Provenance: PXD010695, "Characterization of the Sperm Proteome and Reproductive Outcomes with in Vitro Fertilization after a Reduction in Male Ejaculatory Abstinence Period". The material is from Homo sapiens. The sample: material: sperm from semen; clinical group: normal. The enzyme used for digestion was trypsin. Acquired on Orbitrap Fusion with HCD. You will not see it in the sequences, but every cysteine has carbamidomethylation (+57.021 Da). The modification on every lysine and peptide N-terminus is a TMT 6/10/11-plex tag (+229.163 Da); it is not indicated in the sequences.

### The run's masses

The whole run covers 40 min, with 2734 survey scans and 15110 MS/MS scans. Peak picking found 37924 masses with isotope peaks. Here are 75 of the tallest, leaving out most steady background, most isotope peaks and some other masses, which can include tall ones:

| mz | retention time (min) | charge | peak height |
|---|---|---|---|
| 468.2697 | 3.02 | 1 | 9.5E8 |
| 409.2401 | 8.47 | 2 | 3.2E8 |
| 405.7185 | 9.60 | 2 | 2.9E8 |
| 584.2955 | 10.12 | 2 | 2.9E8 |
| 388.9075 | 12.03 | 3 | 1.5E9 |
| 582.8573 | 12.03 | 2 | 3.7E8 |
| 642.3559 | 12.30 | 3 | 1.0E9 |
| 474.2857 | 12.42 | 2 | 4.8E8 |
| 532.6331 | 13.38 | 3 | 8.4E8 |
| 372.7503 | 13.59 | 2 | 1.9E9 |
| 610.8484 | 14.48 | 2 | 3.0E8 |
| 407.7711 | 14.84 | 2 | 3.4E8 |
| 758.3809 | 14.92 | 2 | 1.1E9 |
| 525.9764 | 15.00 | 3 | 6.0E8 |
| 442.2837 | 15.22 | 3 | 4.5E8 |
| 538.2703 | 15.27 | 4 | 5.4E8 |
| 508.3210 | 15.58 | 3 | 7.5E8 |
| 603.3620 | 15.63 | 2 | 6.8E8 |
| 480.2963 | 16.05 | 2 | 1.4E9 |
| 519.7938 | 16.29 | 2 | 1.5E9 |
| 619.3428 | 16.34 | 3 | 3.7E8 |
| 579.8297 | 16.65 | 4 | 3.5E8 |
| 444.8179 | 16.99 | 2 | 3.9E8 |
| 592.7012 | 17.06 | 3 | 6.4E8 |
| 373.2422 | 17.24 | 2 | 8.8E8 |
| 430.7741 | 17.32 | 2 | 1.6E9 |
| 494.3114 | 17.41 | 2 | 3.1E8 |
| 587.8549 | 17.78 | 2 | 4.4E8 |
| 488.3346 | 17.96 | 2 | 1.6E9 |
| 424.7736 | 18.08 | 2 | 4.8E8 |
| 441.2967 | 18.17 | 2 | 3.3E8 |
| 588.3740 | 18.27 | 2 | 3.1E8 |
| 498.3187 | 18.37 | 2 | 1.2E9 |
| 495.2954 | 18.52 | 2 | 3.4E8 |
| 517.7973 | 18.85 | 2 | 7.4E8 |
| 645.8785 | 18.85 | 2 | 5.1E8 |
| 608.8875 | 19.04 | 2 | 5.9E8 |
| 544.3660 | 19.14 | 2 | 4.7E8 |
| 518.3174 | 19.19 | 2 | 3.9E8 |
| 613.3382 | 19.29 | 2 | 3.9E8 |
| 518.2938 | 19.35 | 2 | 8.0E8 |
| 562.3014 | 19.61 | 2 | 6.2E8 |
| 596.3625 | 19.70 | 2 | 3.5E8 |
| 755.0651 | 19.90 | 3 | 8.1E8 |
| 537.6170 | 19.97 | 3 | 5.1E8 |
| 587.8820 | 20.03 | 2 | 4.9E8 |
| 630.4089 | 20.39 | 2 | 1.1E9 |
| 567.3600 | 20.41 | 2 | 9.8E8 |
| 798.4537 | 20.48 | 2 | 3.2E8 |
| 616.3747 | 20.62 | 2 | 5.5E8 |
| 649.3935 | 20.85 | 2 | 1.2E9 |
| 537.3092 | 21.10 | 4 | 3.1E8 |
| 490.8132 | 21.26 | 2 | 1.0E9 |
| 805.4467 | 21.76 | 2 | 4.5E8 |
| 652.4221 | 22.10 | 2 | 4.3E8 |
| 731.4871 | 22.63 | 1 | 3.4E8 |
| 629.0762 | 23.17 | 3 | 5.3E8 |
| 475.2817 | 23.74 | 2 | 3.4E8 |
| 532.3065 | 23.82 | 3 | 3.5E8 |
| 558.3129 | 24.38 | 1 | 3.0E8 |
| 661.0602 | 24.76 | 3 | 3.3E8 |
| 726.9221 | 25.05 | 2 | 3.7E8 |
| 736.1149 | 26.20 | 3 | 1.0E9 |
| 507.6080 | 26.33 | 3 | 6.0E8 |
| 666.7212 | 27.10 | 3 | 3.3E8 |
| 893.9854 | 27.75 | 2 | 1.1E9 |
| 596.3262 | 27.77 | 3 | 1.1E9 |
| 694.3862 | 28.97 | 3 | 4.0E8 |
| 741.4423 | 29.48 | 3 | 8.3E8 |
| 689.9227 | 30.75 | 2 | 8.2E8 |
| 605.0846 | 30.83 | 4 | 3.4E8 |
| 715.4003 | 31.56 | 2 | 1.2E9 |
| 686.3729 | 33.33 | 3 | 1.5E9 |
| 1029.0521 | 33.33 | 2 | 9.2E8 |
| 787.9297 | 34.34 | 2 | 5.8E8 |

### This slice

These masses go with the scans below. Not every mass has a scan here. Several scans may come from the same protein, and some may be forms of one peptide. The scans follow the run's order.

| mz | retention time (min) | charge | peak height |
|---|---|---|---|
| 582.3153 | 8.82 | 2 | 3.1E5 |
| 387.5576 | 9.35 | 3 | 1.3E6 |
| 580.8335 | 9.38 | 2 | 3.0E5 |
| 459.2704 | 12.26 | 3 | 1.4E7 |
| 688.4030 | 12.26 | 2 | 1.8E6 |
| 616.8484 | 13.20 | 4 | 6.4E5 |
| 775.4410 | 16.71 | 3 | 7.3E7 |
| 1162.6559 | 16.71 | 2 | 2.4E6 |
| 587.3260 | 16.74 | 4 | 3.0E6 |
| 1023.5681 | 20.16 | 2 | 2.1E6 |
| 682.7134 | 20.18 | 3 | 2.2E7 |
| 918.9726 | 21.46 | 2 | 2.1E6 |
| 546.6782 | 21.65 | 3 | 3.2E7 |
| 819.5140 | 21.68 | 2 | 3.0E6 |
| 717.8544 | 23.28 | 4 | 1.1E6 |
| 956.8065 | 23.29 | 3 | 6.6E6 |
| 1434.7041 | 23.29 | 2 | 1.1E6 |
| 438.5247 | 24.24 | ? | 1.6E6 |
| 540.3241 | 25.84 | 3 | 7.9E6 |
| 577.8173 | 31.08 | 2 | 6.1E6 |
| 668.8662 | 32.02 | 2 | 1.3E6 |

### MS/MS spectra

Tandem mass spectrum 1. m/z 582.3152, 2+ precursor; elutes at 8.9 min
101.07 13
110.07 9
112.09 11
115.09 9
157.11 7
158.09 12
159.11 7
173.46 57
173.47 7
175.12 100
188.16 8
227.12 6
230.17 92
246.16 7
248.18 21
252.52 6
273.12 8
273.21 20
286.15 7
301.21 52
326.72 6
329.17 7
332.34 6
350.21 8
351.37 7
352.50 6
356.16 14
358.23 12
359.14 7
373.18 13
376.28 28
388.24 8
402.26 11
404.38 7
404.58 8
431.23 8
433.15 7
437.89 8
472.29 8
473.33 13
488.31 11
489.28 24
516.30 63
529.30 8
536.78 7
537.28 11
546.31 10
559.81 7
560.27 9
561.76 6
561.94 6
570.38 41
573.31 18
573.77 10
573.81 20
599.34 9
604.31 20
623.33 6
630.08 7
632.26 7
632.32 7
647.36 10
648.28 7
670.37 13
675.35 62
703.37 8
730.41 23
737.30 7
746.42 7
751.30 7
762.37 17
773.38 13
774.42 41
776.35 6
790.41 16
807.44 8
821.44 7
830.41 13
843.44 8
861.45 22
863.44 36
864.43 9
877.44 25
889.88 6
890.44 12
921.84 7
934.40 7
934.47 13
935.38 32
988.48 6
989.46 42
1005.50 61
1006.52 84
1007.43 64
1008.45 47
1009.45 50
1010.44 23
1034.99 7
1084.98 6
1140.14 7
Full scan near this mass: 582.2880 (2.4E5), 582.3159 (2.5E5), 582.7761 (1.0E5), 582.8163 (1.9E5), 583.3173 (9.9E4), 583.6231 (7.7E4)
Identified fragments: {"175.12": "y1", "230.17": "cleaved tag", "675.35": "b5", "301.21": "b1", "774.42": "b6", "489.28": "y4", "861.45": "b7", "273.21": "a1", "573.81": "precursor-H2O++ 13C", "573.31": "precursor-H2O++", "762.37": "y7", "101.07": "Imm-Q", "373.18": "y3-NH3", "158.09": "y1-NH3", "402.26": "b2", "112.09": "Imm-R-NH3", "647.36": "a5", "546.31": "b4", "843.44": "b7-H2O", "286.15": "y2-NH3", "157.11": "y1-H2O", "746.42": "a6"}
Match: ATGSEVSQR, 0.99
From: Desmoplakin (DSP, P15924)

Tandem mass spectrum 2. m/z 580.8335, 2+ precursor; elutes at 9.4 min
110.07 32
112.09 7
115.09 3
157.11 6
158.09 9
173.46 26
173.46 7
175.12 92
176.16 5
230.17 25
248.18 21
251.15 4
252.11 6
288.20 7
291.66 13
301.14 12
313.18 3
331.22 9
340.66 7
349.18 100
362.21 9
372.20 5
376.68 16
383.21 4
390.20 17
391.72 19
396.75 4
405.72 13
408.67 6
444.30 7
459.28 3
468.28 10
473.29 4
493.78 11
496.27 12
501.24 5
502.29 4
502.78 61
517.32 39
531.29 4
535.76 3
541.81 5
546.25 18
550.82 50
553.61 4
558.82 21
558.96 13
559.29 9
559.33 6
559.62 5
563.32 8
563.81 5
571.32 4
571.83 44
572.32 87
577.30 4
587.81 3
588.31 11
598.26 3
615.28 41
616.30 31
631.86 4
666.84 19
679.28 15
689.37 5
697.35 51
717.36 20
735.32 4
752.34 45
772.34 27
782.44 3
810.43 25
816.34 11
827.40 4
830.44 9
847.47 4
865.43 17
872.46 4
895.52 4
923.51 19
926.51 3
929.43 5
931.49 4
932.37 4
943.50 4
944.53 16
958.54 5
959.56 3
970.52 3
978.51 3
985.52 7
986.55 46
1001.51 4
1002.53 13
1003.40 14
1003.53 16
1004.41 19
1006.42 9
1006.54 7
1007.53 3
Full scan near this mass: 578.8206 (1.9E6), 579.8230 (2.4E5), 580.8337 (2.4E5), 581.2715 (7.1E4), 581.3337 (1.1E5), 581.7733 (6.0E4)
Identified fragments: {"175.12": "y1", "572.32": "precursor-NH3++", "986.55": "b6", "571.83": "precursor-H2O++", "230.17": "cleaved tag", "717.36": "b4", "588.31": "b3", "493.78": "b6++", "158.09": "y1-NH3", "331.22": "b1", "830.44": "b5", "112.09": "Imm-R-NH3", "444.30": "y3", "157.11": "y1-H2O", "689.37": "a4", "459.28": "b2"}
Match: TQEELRR, 0.90
From: Desmoplakin (DSP, P15924)

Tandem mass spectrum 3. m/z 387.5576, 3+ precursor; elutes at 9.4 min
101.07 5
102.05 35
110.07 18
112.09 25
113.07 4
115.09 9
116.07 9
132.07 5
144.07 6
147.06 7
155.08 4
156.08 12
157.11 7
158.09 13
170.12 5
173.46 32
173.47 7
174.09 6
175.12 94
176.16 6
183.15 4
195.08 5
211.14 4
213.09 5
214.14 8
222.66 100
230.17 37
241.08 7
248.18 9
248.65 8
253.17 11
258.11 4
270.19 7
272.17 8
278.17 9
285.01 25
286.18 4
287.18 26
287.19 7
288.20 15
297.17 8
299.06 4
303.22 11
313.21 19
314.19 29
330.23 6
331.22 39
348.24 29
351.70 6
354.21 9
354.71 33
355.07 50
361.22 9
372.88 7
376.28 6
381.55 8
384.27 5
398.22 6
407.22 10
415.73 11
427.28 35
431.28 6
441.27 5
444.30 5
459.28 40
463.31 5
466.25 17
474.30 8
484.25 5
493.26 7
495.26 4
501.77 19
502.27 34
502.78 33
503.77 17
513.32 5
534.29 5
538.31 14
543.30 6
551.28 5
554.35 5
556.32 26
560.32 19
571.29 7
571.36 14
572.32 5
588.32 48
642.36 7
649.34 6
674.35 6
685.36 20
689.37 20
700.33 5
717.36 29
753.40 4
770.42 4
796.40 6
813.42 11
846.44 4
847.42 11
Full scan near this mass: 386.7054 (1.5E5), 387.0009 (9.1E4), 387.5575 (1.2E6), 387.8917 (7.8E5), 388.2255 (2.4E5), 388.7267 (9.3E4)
Same neutral mass as scan 2, in a different charge state and at about the same time. Shared peaks include scan 2's b1, b2, b3, b4, y1 and y3.
Identified fragments: {"222.66": "y3++", "175.12": "y1", "588.32": "b3", "459.28": "b2", "331.22": "b1", "230.17": "cleaved tag", "102.05": "Imm-E", "427.28": "y3-NH3", "314.19": "y2-NH3", "717.36": "b4", "556.32": "y4-NH3", "287.18": "y4++", "112.09": "Imm-R-NH3", "685.36": "y5-NH3", "689.37": "a4", "560.32": "a3", "313.21": "y2-H2O", "158.09": "y1-NH3", "303.22": "a1", "813.42": "b5-NH3", "415.73": "y6++", "407.22": "y6-NH3++", "278.17": "y4-H2O++", "214.14": "y3-NH3++", "381.55": "precursor-H2O+++", "571.29": "b3-NH3", "270.19": "int. LR", "157.11": "y1-H2O", "431.28": "a2", "351.70": "y5++", "700.33": "b4-NH3", "444.30": "y3", "441.27": "b2-H2O", "101.07": "Imm-Q", "258.11": "int. QE"}
Match: TQEELRR, 0.98
From: Desmoplakin (DSP, P15924)

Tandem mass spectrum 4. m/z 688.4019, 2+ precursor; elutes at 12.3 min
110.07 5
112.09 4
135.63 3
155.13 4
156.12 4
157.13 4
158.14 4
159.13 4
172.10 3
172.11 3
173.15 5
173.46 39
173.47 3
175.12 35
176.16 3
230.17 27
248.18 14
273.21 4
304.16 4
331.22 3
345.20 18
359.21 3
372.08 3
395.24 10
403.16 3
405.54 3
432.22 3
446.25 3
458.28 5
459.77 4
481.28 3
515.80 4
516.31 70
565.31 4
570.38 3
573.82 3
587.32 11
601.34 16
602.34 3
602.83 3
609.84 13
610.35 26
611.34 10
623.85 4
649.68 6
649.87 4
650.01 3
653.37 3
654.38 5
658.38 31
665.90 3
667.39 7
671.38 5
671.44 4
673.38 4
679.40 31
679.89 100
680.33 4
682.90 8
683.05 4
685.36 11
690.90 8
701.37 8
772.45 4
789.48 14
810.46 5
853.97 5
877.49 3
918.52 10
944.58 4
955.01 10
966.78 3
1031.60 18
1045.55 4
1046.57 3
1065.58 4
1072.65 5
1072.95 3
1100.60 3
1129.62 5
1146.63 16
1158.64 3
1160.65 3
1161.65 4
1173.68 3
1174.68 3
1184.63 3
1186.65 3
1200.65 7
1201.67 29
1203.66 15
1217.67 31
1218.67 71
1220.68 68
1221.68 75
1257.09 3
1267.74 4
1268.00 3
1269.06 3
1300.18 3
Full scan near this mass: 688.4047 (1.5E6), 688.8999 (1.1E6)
Identified fragments: {"679.89": "precursor-NH3++", "516.31": "y6++", "175.12": "y1", "679.40": "precursor-H2O++", "1201.67": "b6", "230.17": "cleaved tag", "1031.60": "y6", "345.20": "b1", "601.34": "b6++", "789.48": "y4", "587.32": "b3", "918.52": "y5", "395.24": "y4++", "1072.65": "b5", "458.28": "b2", "772.45": "y4-NH3", "459.77": "y5++", "112.09": "Imm-R-NH3", "304.16": "y2", "944.58": "b4", "1174.68": "a6 13C", "1173.68": "a6", "432.22": "y3"}
Match: DLEKQER, 0.98
From: Hypoxia up-regulated protein 1 (HYOU1, Q9Y4L1) (or a close relative)

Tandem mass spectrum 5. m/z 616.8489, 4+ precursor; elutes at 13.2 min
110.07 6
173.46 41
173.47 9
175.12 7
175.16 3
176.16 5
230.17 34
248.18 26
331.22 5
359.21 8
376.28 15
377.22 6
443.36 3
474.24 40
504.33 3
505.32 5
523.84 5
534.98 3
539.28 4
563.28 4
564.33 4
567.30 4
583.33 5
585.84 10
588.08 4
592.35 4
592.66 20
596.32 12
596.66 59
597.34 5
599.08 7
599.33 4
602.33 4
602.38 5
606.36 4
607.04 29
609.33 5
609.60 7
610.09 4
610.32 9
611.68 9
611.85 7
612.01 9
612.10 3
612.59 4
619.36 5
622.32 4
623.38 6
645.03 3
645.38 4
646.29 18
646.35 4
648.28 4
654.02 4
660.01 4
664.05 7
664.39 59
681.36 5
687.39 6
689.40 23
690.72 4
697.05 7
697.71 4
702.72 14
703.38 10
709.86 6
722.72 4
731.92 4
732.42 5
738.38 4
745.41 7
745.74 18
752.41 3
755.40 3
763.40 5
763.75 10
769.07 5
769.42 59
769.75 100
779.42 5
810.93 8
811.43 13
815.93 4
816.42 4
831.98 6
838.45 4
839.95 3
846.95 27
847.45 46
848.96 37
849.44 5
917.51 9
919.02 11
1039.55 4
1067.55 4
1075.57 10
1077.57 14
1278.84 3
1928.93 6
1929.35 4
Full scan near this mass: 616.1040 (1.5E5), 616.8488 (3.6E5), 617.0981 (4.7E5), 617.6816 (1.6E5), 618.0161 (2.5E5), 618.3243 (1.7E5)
Identified fragments: {"664.39": "y12+++", "474.24": "b2", "230.17": "cleaved tag", "607.04": "y10+++", "689.40": "y4", "592.66": "b10+++", "646.29": "b4", "376.28": "y1", "702.72": "y13+++", "610.32": "b7++", "359.21": "b1", "697.05": "b13+++", "623.38": "y7++", "709.86": "b9++", "505.32": "y2", "331.22": "a1", "523.84": "y5++", "612.59": "precursor-NH3++++", "645.38": "y11+++", "654.02": "b12+++", "592.35": "y3"}
Match: EN[Deamidated]GDKSEAQKPSEK, 0.99
From: Hypoxia up-regulated protein 1 (HYOU1, Q9Y4L1)

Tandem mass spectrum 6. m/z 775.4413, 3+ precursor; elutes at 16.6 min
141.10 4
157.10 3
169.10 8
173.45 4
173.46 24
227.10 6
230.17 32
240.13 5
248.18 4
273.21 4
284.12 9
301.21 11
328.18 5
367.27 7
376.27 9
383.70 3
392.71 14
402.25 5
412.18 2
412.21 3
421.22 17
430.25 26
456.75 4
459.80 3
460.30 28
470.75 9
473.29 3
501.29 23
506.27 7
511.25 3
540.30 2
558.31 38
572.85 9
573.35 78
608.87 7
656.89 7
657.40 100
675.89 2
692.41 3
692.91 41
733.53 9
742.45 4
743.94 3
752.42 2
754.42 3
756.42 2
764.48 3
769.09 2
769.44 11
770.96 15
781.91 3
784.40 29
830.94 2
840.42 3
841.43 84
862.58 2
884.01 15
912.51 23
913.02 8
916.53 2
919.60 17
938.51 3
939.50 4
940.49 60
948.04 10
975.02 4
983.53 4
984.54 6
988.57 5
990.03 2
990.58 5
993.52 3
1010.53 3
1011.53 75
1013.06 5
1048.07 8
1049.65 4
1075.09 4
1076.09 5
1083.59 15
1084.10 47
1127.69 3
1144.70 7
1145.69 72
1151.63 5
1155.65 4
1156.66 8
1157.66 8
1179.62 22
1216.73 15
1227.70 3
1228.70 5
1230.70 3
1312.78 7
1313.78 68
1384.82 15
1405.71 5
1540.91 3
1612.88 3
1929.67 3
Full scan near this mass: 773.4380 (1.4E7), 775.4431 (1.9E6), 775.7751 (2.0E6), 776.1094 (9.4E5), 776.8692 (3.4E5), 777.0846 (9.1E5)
Identified fragments: {"657.40": "y8++", "841.43": "b7", "573.35": "y6++", "1011.53": "b9", "1145.69": "y6", "1313.78": "y8", "940.49": "b8", "692.91": "y9++", "558.31": "b4", "230.17": "cleaved tag", "784.40": "b6", "460.30": "y4++", "430.25": "b2", "501.29": "b3", "1179.62": "b11", "919.60": "y4", "1384.82": "y9", "1216.73": "y7", "770.96": "y11++", "884.01": "y13++", "301.21": "b1", "769.44": "precursor-H2O+++", "948.04": "y15++", "733.53": "y2", "376.27": "y1", "284.12": "int. GPE", "169.10": "int. AP", "367.27": "y2++", "608.87": "y7++", "227.10": "int. PE", "402.25": "a2", "1405.71": "b13", "1151.63": "a11", "240.13": "int. APA", "742.45": "y10++", "273.21": "a1", "141.10": "int. AP-CO", "975.02": "b16++", "983.53": "a9", "473.29": "a3", "993.52": "b9-H2O", "1127.69": "y6-H2O", "1540.91": "y11", "157.10": "int. GV", "862.58": "y3", "540.30": "b4-H2O"}
Match: AEAGPEGVAPAPEGEKK, 0.99
From: Hypoxia up-regulated protein 1 (HYOU1, Q9Y4L1)

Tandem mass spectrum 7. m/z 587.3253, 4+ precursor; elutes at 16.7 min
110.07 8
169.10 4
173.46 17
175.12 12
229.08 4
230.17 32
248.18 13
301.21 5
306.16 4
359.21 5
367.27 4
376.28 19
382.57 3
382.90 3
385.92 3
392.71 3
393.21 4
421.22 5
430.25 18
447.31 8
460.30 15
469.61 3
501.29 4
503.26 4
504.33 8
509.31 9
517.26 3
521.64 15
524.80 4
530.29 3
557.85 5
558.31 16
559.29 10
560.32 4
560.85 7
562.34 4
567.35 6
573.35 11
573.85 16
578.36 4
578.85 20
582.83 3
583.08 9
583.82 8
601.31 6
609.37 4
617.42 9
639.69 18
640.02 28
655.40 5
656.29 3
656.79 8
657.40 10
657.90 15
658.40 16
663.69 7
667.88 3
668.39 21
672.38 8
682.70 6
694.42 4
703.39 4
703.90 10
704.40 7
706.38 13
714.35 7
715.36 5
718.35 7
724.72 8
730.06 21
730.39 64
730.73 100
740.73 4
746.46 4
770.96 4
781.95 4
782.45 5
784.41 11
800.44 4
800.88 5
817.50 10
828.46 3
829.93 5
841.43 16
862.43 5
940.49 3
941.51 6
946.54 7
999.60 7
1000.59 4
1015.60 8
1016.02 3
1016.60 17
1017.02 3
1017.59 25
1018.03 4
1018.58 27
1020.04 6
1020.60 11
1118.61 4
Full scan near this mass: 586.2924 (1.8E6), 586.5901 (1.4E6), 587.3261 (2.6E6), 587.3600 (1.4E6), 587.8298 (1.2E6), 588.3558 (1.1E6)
Identified fragments: no ion series assigned
Match: no reliable match

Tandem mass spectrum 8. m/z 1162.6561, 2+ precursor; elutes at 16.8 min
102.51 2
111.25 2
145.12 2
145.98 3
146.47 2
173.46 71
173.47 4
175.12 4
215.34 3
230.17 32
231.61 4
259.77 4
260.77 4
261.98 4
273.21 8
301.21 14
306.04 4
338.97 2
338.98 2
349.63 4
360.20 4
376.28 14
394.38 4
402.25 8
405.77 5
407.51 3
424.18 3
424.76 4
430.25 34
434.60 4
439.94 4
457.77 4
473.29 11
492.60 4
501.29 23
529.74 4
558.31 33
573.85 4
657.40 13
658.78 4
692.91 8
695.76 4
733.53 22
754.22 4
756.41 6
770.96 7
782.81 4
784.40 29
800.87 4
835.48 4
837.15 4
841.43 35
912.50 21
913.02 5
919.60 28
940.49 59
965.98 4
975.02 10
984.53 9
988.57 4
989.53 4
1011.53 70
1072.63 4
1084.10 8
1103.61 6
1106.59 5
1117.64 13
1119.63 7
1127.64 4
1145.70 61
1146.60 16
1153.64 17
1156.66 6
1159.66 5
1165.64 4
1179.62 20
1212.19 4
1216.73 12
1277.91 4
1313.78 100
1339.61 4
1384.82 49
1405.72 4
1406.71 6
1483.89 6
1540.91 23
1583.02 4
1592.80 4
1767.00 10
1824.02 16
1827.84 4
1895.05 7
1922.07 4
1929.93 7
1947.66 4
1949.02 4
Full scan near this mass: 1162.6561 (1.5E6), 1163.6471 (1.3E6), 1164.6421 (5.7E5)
Same neutral mass as scan 6, in a different charge state and at about the same time. Recurring here: that scan's y6, y7, y8, y8++, y9, y9++, y11 and y11++.
Identified fragments: {"1313.78": "y8", "1011.53": "b9", "1145.70": "y6", "940.49": "b8", "1384.82": "y9", "841.43": "b7", "430.25": "b2", "558.31": "b4", "230.17": "cleaved tag", "784.40": "b6", "919.60": "y4", "1540.91": "y11", "501.29": "b3", "733.53": "y2", "912.50": "a8", "1179.62": "b11", "1153.64": "precursor-H2O++", "1824.02": "y14", "301.21": "b1", "376.28": "y1", "657.40": "y8++", "1216.73": "y7", "473.29": "a3", "1767.00": "y13", "975.02": "b16++", "273.21": "a1", "692.91": "y9++", "402.25": "a2", "1895.05": "y15", "770.96": "y11++", "1406.71": "b13 13C", "756.41": "a6", "1483.89": "y10", "1405.72": "b13", "835.48": "y12++", "1949.02": "b16"}
Match: AEAGPEGVAPAPEGEKK, 0.99
From: Hypoxia up-regulated protein 1 (HYOU1, Q9Y4L1)

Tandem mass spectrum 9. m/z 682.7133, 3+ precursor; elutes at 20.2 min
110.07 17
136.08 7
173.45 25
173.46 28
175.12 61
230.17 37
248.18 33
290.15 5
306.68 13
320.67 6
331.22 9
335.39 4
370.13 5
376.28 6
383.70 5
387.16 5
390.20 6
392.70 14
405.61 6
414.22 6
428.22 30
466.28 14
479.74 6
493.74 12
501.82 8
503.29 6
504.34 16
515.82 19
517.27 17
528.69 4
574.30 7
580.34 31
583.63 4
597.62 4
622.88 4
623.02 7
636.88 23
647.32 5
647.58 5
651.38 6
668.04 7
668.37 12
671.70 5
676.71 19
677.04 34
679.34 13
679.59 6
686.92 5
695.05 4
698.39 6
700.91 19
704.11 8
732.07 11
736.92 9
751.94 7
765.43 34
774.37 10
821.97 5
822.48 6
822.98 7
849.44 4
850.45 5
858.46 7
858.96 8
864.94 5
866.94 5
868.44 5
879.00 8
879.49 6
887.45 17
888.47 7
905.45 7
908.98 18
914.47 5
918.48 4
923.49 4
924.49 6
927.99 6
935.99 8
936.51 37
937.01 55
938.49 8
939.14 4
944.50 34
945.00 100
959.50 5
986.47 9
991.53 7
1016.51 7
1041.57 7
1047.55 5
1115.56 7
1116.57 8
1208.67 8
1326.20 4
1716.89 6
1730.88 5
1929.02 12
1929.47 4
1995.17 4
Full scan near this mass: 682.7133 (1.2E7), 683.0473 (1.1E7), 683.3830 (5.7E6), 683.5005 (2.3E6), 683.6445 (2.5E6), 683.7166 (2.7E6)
Identified fragments: {"175.12": "y1", "937.01": "b12++ 13C", "936.51": "b12++", "230.17": "cleaved tag", "765.43": "b9++", "677.04": "precursor-NH3+++", "580.34": "b6++", "636.88": "b7++", "676.71": "precursor-H2O+++", "515.82": "b5++", "700.91": "b8++", "887.45": "y7", "517.27": "y4", "466.28": "b4++", "774.37": "y6", "331.22": "b1", "736.92": "y10++", "858.96": "y12++ 13C", "879.00": "b11++", "1116.57": "y9 13C", "1115.56": "y9", "1016.51": "y8", "574.30": "b3", "858.46": "y12++", "822.98": "b10++ 13C2", "822.48": "b10++ 13C", "927.99": "b12-NH3++", "821.97": "b10++", "290.15": "y2", "387.16": "y3-NH3"}
Match: TNEKVELQELNDR, 0.99
From: Vimentin (VIM, P08670) (or a close relative)

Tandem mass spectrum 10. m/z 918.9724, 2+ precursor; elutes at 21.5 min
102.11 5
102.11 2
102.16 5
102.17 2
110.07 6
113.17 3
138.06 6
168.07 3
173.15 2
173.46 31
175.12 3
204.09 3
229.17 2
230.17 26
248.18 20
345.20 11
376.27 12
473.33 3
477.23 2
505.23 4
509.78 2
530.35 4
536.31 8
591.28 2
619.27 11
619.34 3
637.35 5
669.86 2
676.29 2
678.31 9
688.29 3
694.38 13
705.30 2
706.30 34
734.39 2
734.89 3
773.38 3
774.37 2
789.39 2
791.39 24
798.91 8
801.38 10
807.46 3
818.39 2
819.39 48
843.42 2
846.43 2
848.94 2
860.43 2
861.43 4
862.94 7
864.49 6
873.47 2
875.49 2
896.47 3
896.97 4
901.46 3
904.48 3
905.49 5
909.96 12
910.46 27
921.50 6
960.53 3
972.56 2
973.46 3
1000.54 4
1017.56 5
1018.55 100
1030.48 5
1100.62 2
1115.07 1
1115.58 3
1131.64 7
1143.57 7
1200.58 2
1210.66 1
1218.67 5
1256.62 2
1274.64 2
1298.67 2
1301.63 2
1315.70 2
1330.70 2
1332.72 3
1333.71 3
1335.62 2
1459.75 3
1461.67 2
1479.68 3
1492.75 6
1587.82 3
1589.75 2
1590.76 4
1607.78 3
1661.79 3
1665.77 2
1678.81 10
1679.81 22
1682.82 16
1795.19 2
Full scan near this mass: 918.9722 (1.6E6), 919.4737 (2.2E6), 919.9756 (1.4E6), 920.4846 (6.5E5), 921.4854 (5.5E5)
Identified fragments: {"1018.55": "y8", "819.39": "b5", "706.30": "b4", "910.46": "precursor-NH3++", "230.17": "cleaved tag", "791.39": "a5", "694.38": "y4", "909.96": "precursor-H2O++", "376.27": "y1", "619.27": "b3", "345.20": "b1", "801.38": "b5-H2O", "678.31": "a4", "536.31": "y2", "1131.64": "y9", "1143.57": "b9", "1492.75": "y12", "921.50": "y7", "864.49": "y6", "1218.67": "y10", "637.35": "y3", "1030.48": "b8", "505.23": "b2", "1000.54": "y8-H2O", "688.29": "b4-H2O", "1115.58": "a9", "973.46": "b7", "619.34": "y3-H2O", "1332.72": "y11", "807.46": "y5", "904.48": "y7-NH3", "477.23": "a2", "1200.58": "b10", "1461.67": "b12", "509.78": "y8++", "1301.63": "b11", "1315.70": "y11-NH3", "591.28": "a3"}
Match: DCNSLPGGLGTCK, 0.99
From: Ephrin type-A receptor 5 (EPHA5, P54756)

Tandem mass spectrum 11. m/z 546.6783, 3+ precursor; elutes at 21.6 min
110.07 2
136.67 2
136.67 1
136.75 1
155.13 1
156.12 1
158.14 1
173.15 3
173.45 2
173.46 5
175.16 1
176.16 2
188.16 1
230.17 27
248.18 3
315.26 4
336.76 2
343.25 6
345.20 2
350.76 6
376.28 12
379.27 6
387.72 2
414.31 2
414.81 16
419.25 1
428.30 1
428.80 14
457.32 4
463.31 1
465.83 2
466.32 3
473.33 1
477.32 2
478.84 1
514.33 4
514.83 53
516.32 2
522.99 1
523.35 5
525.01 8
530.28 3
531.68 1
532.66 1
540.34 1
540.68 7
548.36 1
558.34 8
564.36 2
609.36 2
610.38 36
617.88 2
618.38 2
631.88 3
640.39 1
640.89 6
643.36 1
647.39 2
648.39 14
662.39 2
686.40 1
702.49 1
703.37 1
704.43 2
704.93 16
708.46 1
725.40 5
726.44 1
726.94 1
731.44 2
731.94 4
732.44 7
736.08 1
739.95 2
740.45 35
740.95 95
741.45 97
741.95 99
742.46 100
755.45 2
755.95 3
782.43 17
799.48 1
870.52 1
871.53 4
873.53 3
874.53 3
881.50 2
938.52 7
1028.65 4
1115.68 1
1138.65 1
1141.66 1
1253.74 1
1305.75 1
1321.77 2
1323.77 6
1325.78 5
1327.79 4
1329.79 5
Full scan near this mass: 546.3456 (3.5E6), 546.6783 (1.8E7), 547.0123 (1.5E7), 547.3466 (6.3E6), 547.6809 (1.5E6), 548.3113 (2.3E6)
Identified fragments: {"514.83": "b6++", "610.38": "y3", "230.17": "cleaved tag", "782.43": "y5", "648.39": "y8++", "428.80": "b4++", "376.28": "y1", "558.34": "b7++", "540.68": "precursor-H2O+++", "938.52": "y7", "379.27": "b3++", "350.76": "b2++", "343.25": "b1", "523.35": "y2", "725.40": "y4", "457.32": "b5++", "315.26": "a1", "1028.65": "b6", "631.88": "b8++", "881.50": "y6", "1115.68": "b7"}
Match: LKGVGDSFK, 0.99
From: Hypoxia up-regulated protein 1 (HYOU1, Q9Y4L1)

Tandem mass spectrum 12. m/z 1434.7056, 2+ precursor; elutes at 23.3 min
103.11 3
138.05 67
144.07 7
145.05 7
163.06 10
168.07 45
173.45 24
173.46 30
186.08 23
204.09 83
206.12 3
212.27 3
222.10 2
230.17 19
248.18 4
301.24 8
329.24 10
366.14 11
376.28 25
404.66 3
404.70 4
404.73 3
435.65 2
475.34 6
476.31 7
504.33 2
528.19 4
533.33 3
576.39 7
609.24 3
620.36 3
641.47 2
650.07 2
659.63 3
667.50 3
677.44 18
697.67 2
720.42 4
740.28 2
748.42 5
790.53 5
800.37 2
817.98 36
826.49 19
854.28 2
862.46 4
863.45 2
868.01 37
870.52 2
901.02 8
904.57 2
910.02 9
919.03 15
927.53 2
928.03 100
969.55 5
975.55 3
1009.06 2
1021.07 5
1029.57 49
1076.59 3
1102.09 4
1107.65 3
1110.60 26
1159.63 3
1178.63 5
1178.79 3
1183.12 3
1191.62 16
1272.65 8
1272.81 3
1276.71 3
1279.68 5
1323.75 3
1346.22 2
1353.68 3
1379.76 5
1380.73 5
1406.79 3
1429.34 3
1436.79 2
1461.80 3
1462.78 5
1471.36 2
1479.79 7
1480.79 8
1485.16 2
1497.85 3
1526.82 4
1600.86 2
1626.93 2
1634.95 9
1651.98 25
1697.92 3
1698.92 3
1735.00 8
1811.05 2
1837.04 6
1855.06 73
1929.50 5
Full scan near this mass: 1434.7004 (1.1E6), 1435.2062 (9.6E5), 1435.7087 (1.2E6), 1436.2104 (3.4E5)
Identified fragments: {"928.03": "Y1++", "204.09": "HexNAc", "1855.06": "Y1", "138.05": "HexNAc fragment", "1029.57": "Y2++", "168.07": "HexNAc-2H2O", "1110.60": "Y3++", "1651.98": "Y0", "376.28": "y1", "186.08": "HexNAc-H2O", "230.17": "cleaved tag", "826.49": "Y0++", "677.44": "y4", "1191.62": "Y4++", "366.14": "HexHexNAc", "329.24": "b1", "301.24": "a1", "1272.65": "Y5++", "476.31": "b2", "576.39": "y3", "144.07": "HexNAc fragment", "475.34": "y2", "790.53": "y5", "748.42": "b5", "720.42": "a5", "862.46": "b6", "528.19": "Hex2HexNAc", "1323.75": "y10", "1276.71": "b10", "533.33": "b3", "620.36": "b4", "975.55": "b7", "1159.63": "b9-H2O", "1076.59": "b8", "904.57": "y6"}
Match: VFGSQN[Glycan:HexNAc2Hex5]LTTVK, 0.90
From: Hypoxia up-regulated protein 1 (HYOU1, Q9Y4L1)

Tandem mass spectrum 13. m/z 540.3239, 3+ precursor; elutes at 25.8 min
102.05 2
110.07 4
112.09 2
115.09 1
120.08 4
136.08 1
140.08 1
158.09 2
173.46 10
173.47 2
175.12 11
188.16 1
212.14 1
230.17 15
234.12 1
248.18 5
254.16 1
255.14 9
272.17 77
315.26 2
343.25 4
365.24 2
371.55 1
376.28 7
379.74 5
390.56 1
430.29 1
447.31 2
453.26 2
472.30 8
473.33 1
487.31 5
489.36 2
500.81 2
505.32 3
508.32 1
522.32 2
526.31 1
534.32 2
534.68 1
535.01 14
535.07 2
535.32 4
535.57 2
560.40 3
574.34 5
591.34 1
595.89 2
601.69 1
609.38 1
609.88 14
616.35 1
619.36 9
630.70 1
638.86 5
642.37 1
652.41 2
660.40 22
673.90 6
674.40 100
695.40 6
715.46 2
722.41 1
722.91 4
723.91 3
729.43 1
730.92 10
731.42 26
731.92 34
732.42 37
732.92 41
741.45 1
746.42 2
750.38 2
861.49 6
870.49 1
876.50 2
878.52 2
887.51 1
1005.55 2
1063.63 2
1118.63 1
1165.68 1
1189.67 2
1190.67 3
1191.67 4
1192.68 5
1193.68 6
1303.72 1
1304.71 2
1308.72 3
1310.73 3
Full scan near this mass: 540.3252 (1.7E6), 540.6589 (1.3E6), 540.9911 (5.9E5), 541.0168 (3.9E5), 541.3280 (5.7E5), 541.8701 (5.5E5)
Identified fragments: {"674.40": "b7++", "272.17": "y2", "230.17": "cleaved tag", "609.88": "b6++", "175.12": "y1", "255.14": "y2-NH3", "619.36": "b3", "472.30": "b2", "861.49": "b5", "574.34": "y7++", "487.31": "int. EK", "379.74": "y4++", "638.86": "y8++", "343.25": "b1", "120.08": "Imm-F", "102.05": "Imm-E", "315.26": "a1", "112.09": "Imm-R-NH3", "158.09": "y1-NH3", "534.32": "precursor-H2O+++", "500.81": "y6++", "254.16": "y2-H2O", "616.35": "int. EKE", "870.49": "y5-NH3", "887.51": "y5", "729.43": "int. LEKE", "741.45": "y4-NH3"}
Match: LEFLEKEPR, 0.99
From: Sterile alpha motif domain-containing protein 15 (SAMD15, Q9P1V8)

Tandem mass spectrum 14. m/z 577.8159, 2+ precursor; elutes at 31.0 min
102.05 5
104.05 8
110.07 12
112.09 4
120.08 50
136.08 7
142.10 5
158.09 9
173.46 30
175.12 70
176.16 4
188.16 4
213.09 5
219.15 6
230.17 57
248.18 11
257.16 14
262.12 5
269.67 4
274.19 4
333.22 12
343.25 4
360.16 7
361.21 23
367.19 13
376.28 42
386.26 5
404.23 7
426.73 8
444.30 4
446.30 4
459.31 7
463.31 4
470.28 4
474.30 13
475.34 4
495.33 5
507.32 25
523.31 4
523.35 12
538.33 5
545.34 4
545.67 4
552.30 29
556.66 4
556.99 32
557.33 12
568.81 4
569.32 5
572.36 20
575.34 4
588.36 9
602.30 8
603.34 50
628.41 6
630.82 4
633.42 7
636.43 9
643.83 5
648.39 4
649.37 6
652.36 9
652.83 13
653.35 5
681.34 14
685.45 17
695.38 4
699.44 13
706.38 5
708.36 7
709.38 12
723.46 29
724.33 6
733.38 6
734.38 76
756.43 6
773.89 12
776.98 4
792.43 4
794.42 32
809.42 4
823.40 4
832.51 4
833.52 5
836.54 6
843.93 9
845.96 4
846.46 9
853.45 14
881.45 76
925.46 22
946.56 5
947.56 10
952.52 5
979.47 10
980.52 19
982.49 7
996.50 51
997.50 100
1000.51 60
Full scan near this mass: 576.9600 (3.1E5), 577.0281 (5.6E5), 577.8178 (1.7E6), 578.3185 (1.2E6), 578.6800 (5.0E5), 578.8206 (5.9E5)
Identified fragments: {"881.45": "b5", "734.38": "b4", "175.12": "y1", "230.17": "cleaved tag", "120.08": "Imm-F", "603.34": "b3", "794.42": "y6", "552.30": "y4", "361.21": "b1", "980.52": "b6", "853.45": "a5", "257.16": "y2-NH3", "681.34": "y5", "474.30": "b2", "333.22": "a1", "158.09": "y1-NH3", "104.05": "Imm-M", "404.23": "y3-NH3", "706.38": "a4", "102.05": "Imm-E", "952.52": "a6", "569.32": "precursor-H2O++ 13C", "575.34": "a3", "112.09": "Imm-R-NH3", "274.19": "y2", "446.30": "a2", "568.81": "precursor-H2O++"}
Match: MIEMFVR, 0.99
From: BRISC and BRCA1-A complex member 1 (BABAM1, Q9NWV8)

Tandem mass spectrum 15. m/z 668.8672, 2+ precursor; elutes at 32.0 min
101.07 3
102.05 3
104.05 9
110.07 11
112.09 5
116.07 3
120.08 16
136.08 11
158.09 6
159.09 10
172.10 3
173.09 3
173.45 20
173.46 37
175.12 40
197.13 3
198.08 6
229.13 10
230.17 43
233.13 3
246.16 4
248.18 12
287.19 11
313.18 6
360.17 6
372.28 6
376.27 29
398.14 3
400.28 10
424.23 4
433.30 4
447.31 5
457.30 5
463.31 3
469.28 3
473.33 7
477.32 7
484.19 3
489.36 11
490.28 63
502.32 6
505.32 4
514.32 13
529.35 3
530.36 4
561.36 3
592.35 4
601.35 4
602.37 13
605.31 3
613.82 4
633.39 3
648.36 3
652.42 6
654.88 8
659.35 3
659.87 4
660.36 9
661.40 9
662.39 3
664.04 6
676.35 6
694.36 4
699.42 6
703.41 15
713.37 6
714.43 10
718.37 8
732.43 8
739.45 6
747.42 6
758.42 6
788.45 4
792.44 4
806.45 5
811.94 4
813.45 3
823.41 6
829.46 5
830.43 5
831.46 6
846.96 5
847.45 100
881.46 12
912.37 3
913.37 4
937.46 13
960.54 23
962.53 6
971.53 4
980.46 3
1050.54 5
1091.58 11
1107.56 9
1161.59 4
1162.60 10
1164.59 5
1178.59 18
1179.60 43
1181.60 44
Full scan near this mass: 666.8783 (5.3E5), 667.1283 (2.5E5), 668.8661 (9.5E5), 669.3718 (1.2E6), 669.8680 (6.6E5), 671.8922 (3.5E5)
Identified fragments: {"847.45": "b6", "490.28": "y4", "230.17": "cleaved tag", "175.12": "y1", "960.54": "b7", "120.08": "Imm-F", "514.32": "b3", "937.46": "y8", "1091.58": "b8", "287.19": "b1", "1162.60": "b9", "400.28": "b2", "229.13": "y2-NH3", "660.36": "precursor-NH3++", "104.05": "Imm-M", "732.43": "b5", "823.41": "y7", "372.28": "a2", "360.17": "y3-NH3", "158.09": "y1-NH3", "676.35": "y6", "830.43": "b6-NH3", "1050.54": "y9", "112.09": "Imm-R-NH3", "246.16": "y2", "605.31": "y5"}
Match: GLNFADLMAR, 0.99
From: Synaptic vesicle membrane protein VAT-1 homolog (VAT1, Q99536)

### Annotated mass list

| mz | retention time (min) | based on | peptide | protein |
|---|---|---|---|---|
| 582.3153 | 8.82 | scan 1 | ATGSEVSQR | DSP |
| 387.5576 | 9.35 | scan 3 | TQEELRR | DSP |
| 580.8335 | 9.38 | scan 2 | TQEELRR | DSP |
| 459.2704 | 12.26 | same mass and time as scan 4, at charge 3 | DLEKQER | HYOU1 (or a close relative) |
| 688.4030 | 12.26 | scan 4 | DLEKQER | HYOU1 (or a close relative) |
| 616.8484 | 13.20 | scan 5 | EN[Deamidated]GDKSEAQKPSEK | HYOU1 |
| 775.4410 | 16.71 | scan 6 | AEAGPEGVAPAPEGEKK | HYOU1 |
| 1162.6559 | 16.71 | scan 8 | AEAGPEGVAPAPEGEKK | HYOU1 |
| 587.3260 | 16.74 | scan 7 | no label | - |
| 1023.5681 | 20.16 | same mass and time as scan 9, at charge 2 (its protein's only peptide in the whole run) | TNEKVELQELNDR | VIM (or a close relative) (rests on one peptide) |
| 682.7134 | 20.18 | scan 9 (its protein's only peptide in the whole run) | TNEKVELQELNDR | VIM (or a close relative) (rests on one peptide) |
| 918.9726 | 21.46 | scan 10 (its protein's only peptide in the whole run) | DCNSLPGGLGTCK | EPHA5 (rests on one peptide) |
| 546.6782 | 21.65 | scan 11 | LKGVGDSFK | HYOU1 |
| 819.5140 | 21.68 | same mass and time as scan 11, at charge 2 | LKGVGDSFK | HYOU1 |
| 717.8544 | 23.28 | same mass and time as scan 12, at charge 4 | VFGSQN[Glycan:HexNAc2Hex5]LTTVK | HYOU1 |
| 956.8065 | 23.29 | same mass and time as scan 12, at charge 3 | VFGSQN[Glycan:HexNAc2Hex5]LTTVK | HYOU1 |
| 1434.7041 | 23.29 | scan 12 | VFGSQN[Glycan:HexNAc2Hex5]LTTVK | HYOU1 |
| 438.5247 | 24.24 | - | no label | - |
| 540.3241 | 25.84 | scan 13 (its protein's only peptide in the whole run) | LEFLEKEPR | SAMD15 (rests on one peptide) |
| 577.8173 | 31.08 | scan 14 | MIEMFVR | BABAM1 |
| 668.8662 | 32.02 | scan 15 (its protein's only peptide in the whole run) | GLNFADLMAR | VAT1 (rests on one peptide) |

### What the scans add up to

- Scans 1, 2 and 3: 2 peptides of Desmoplakin (DSP, P15924). These scans cover residues 1435-1443 and 1650-1656 of its 2871 residues.
- Scans 4, 5, 6, 8, 11 and 12: 5 peptides of Hypoxia up-regulated protein 1 (HYOU1, Q9Y4L1). These scans cover residues 510-529, 656-686 and 730-736 of its 999 residues. 1 of the peptides could also come from a close relative.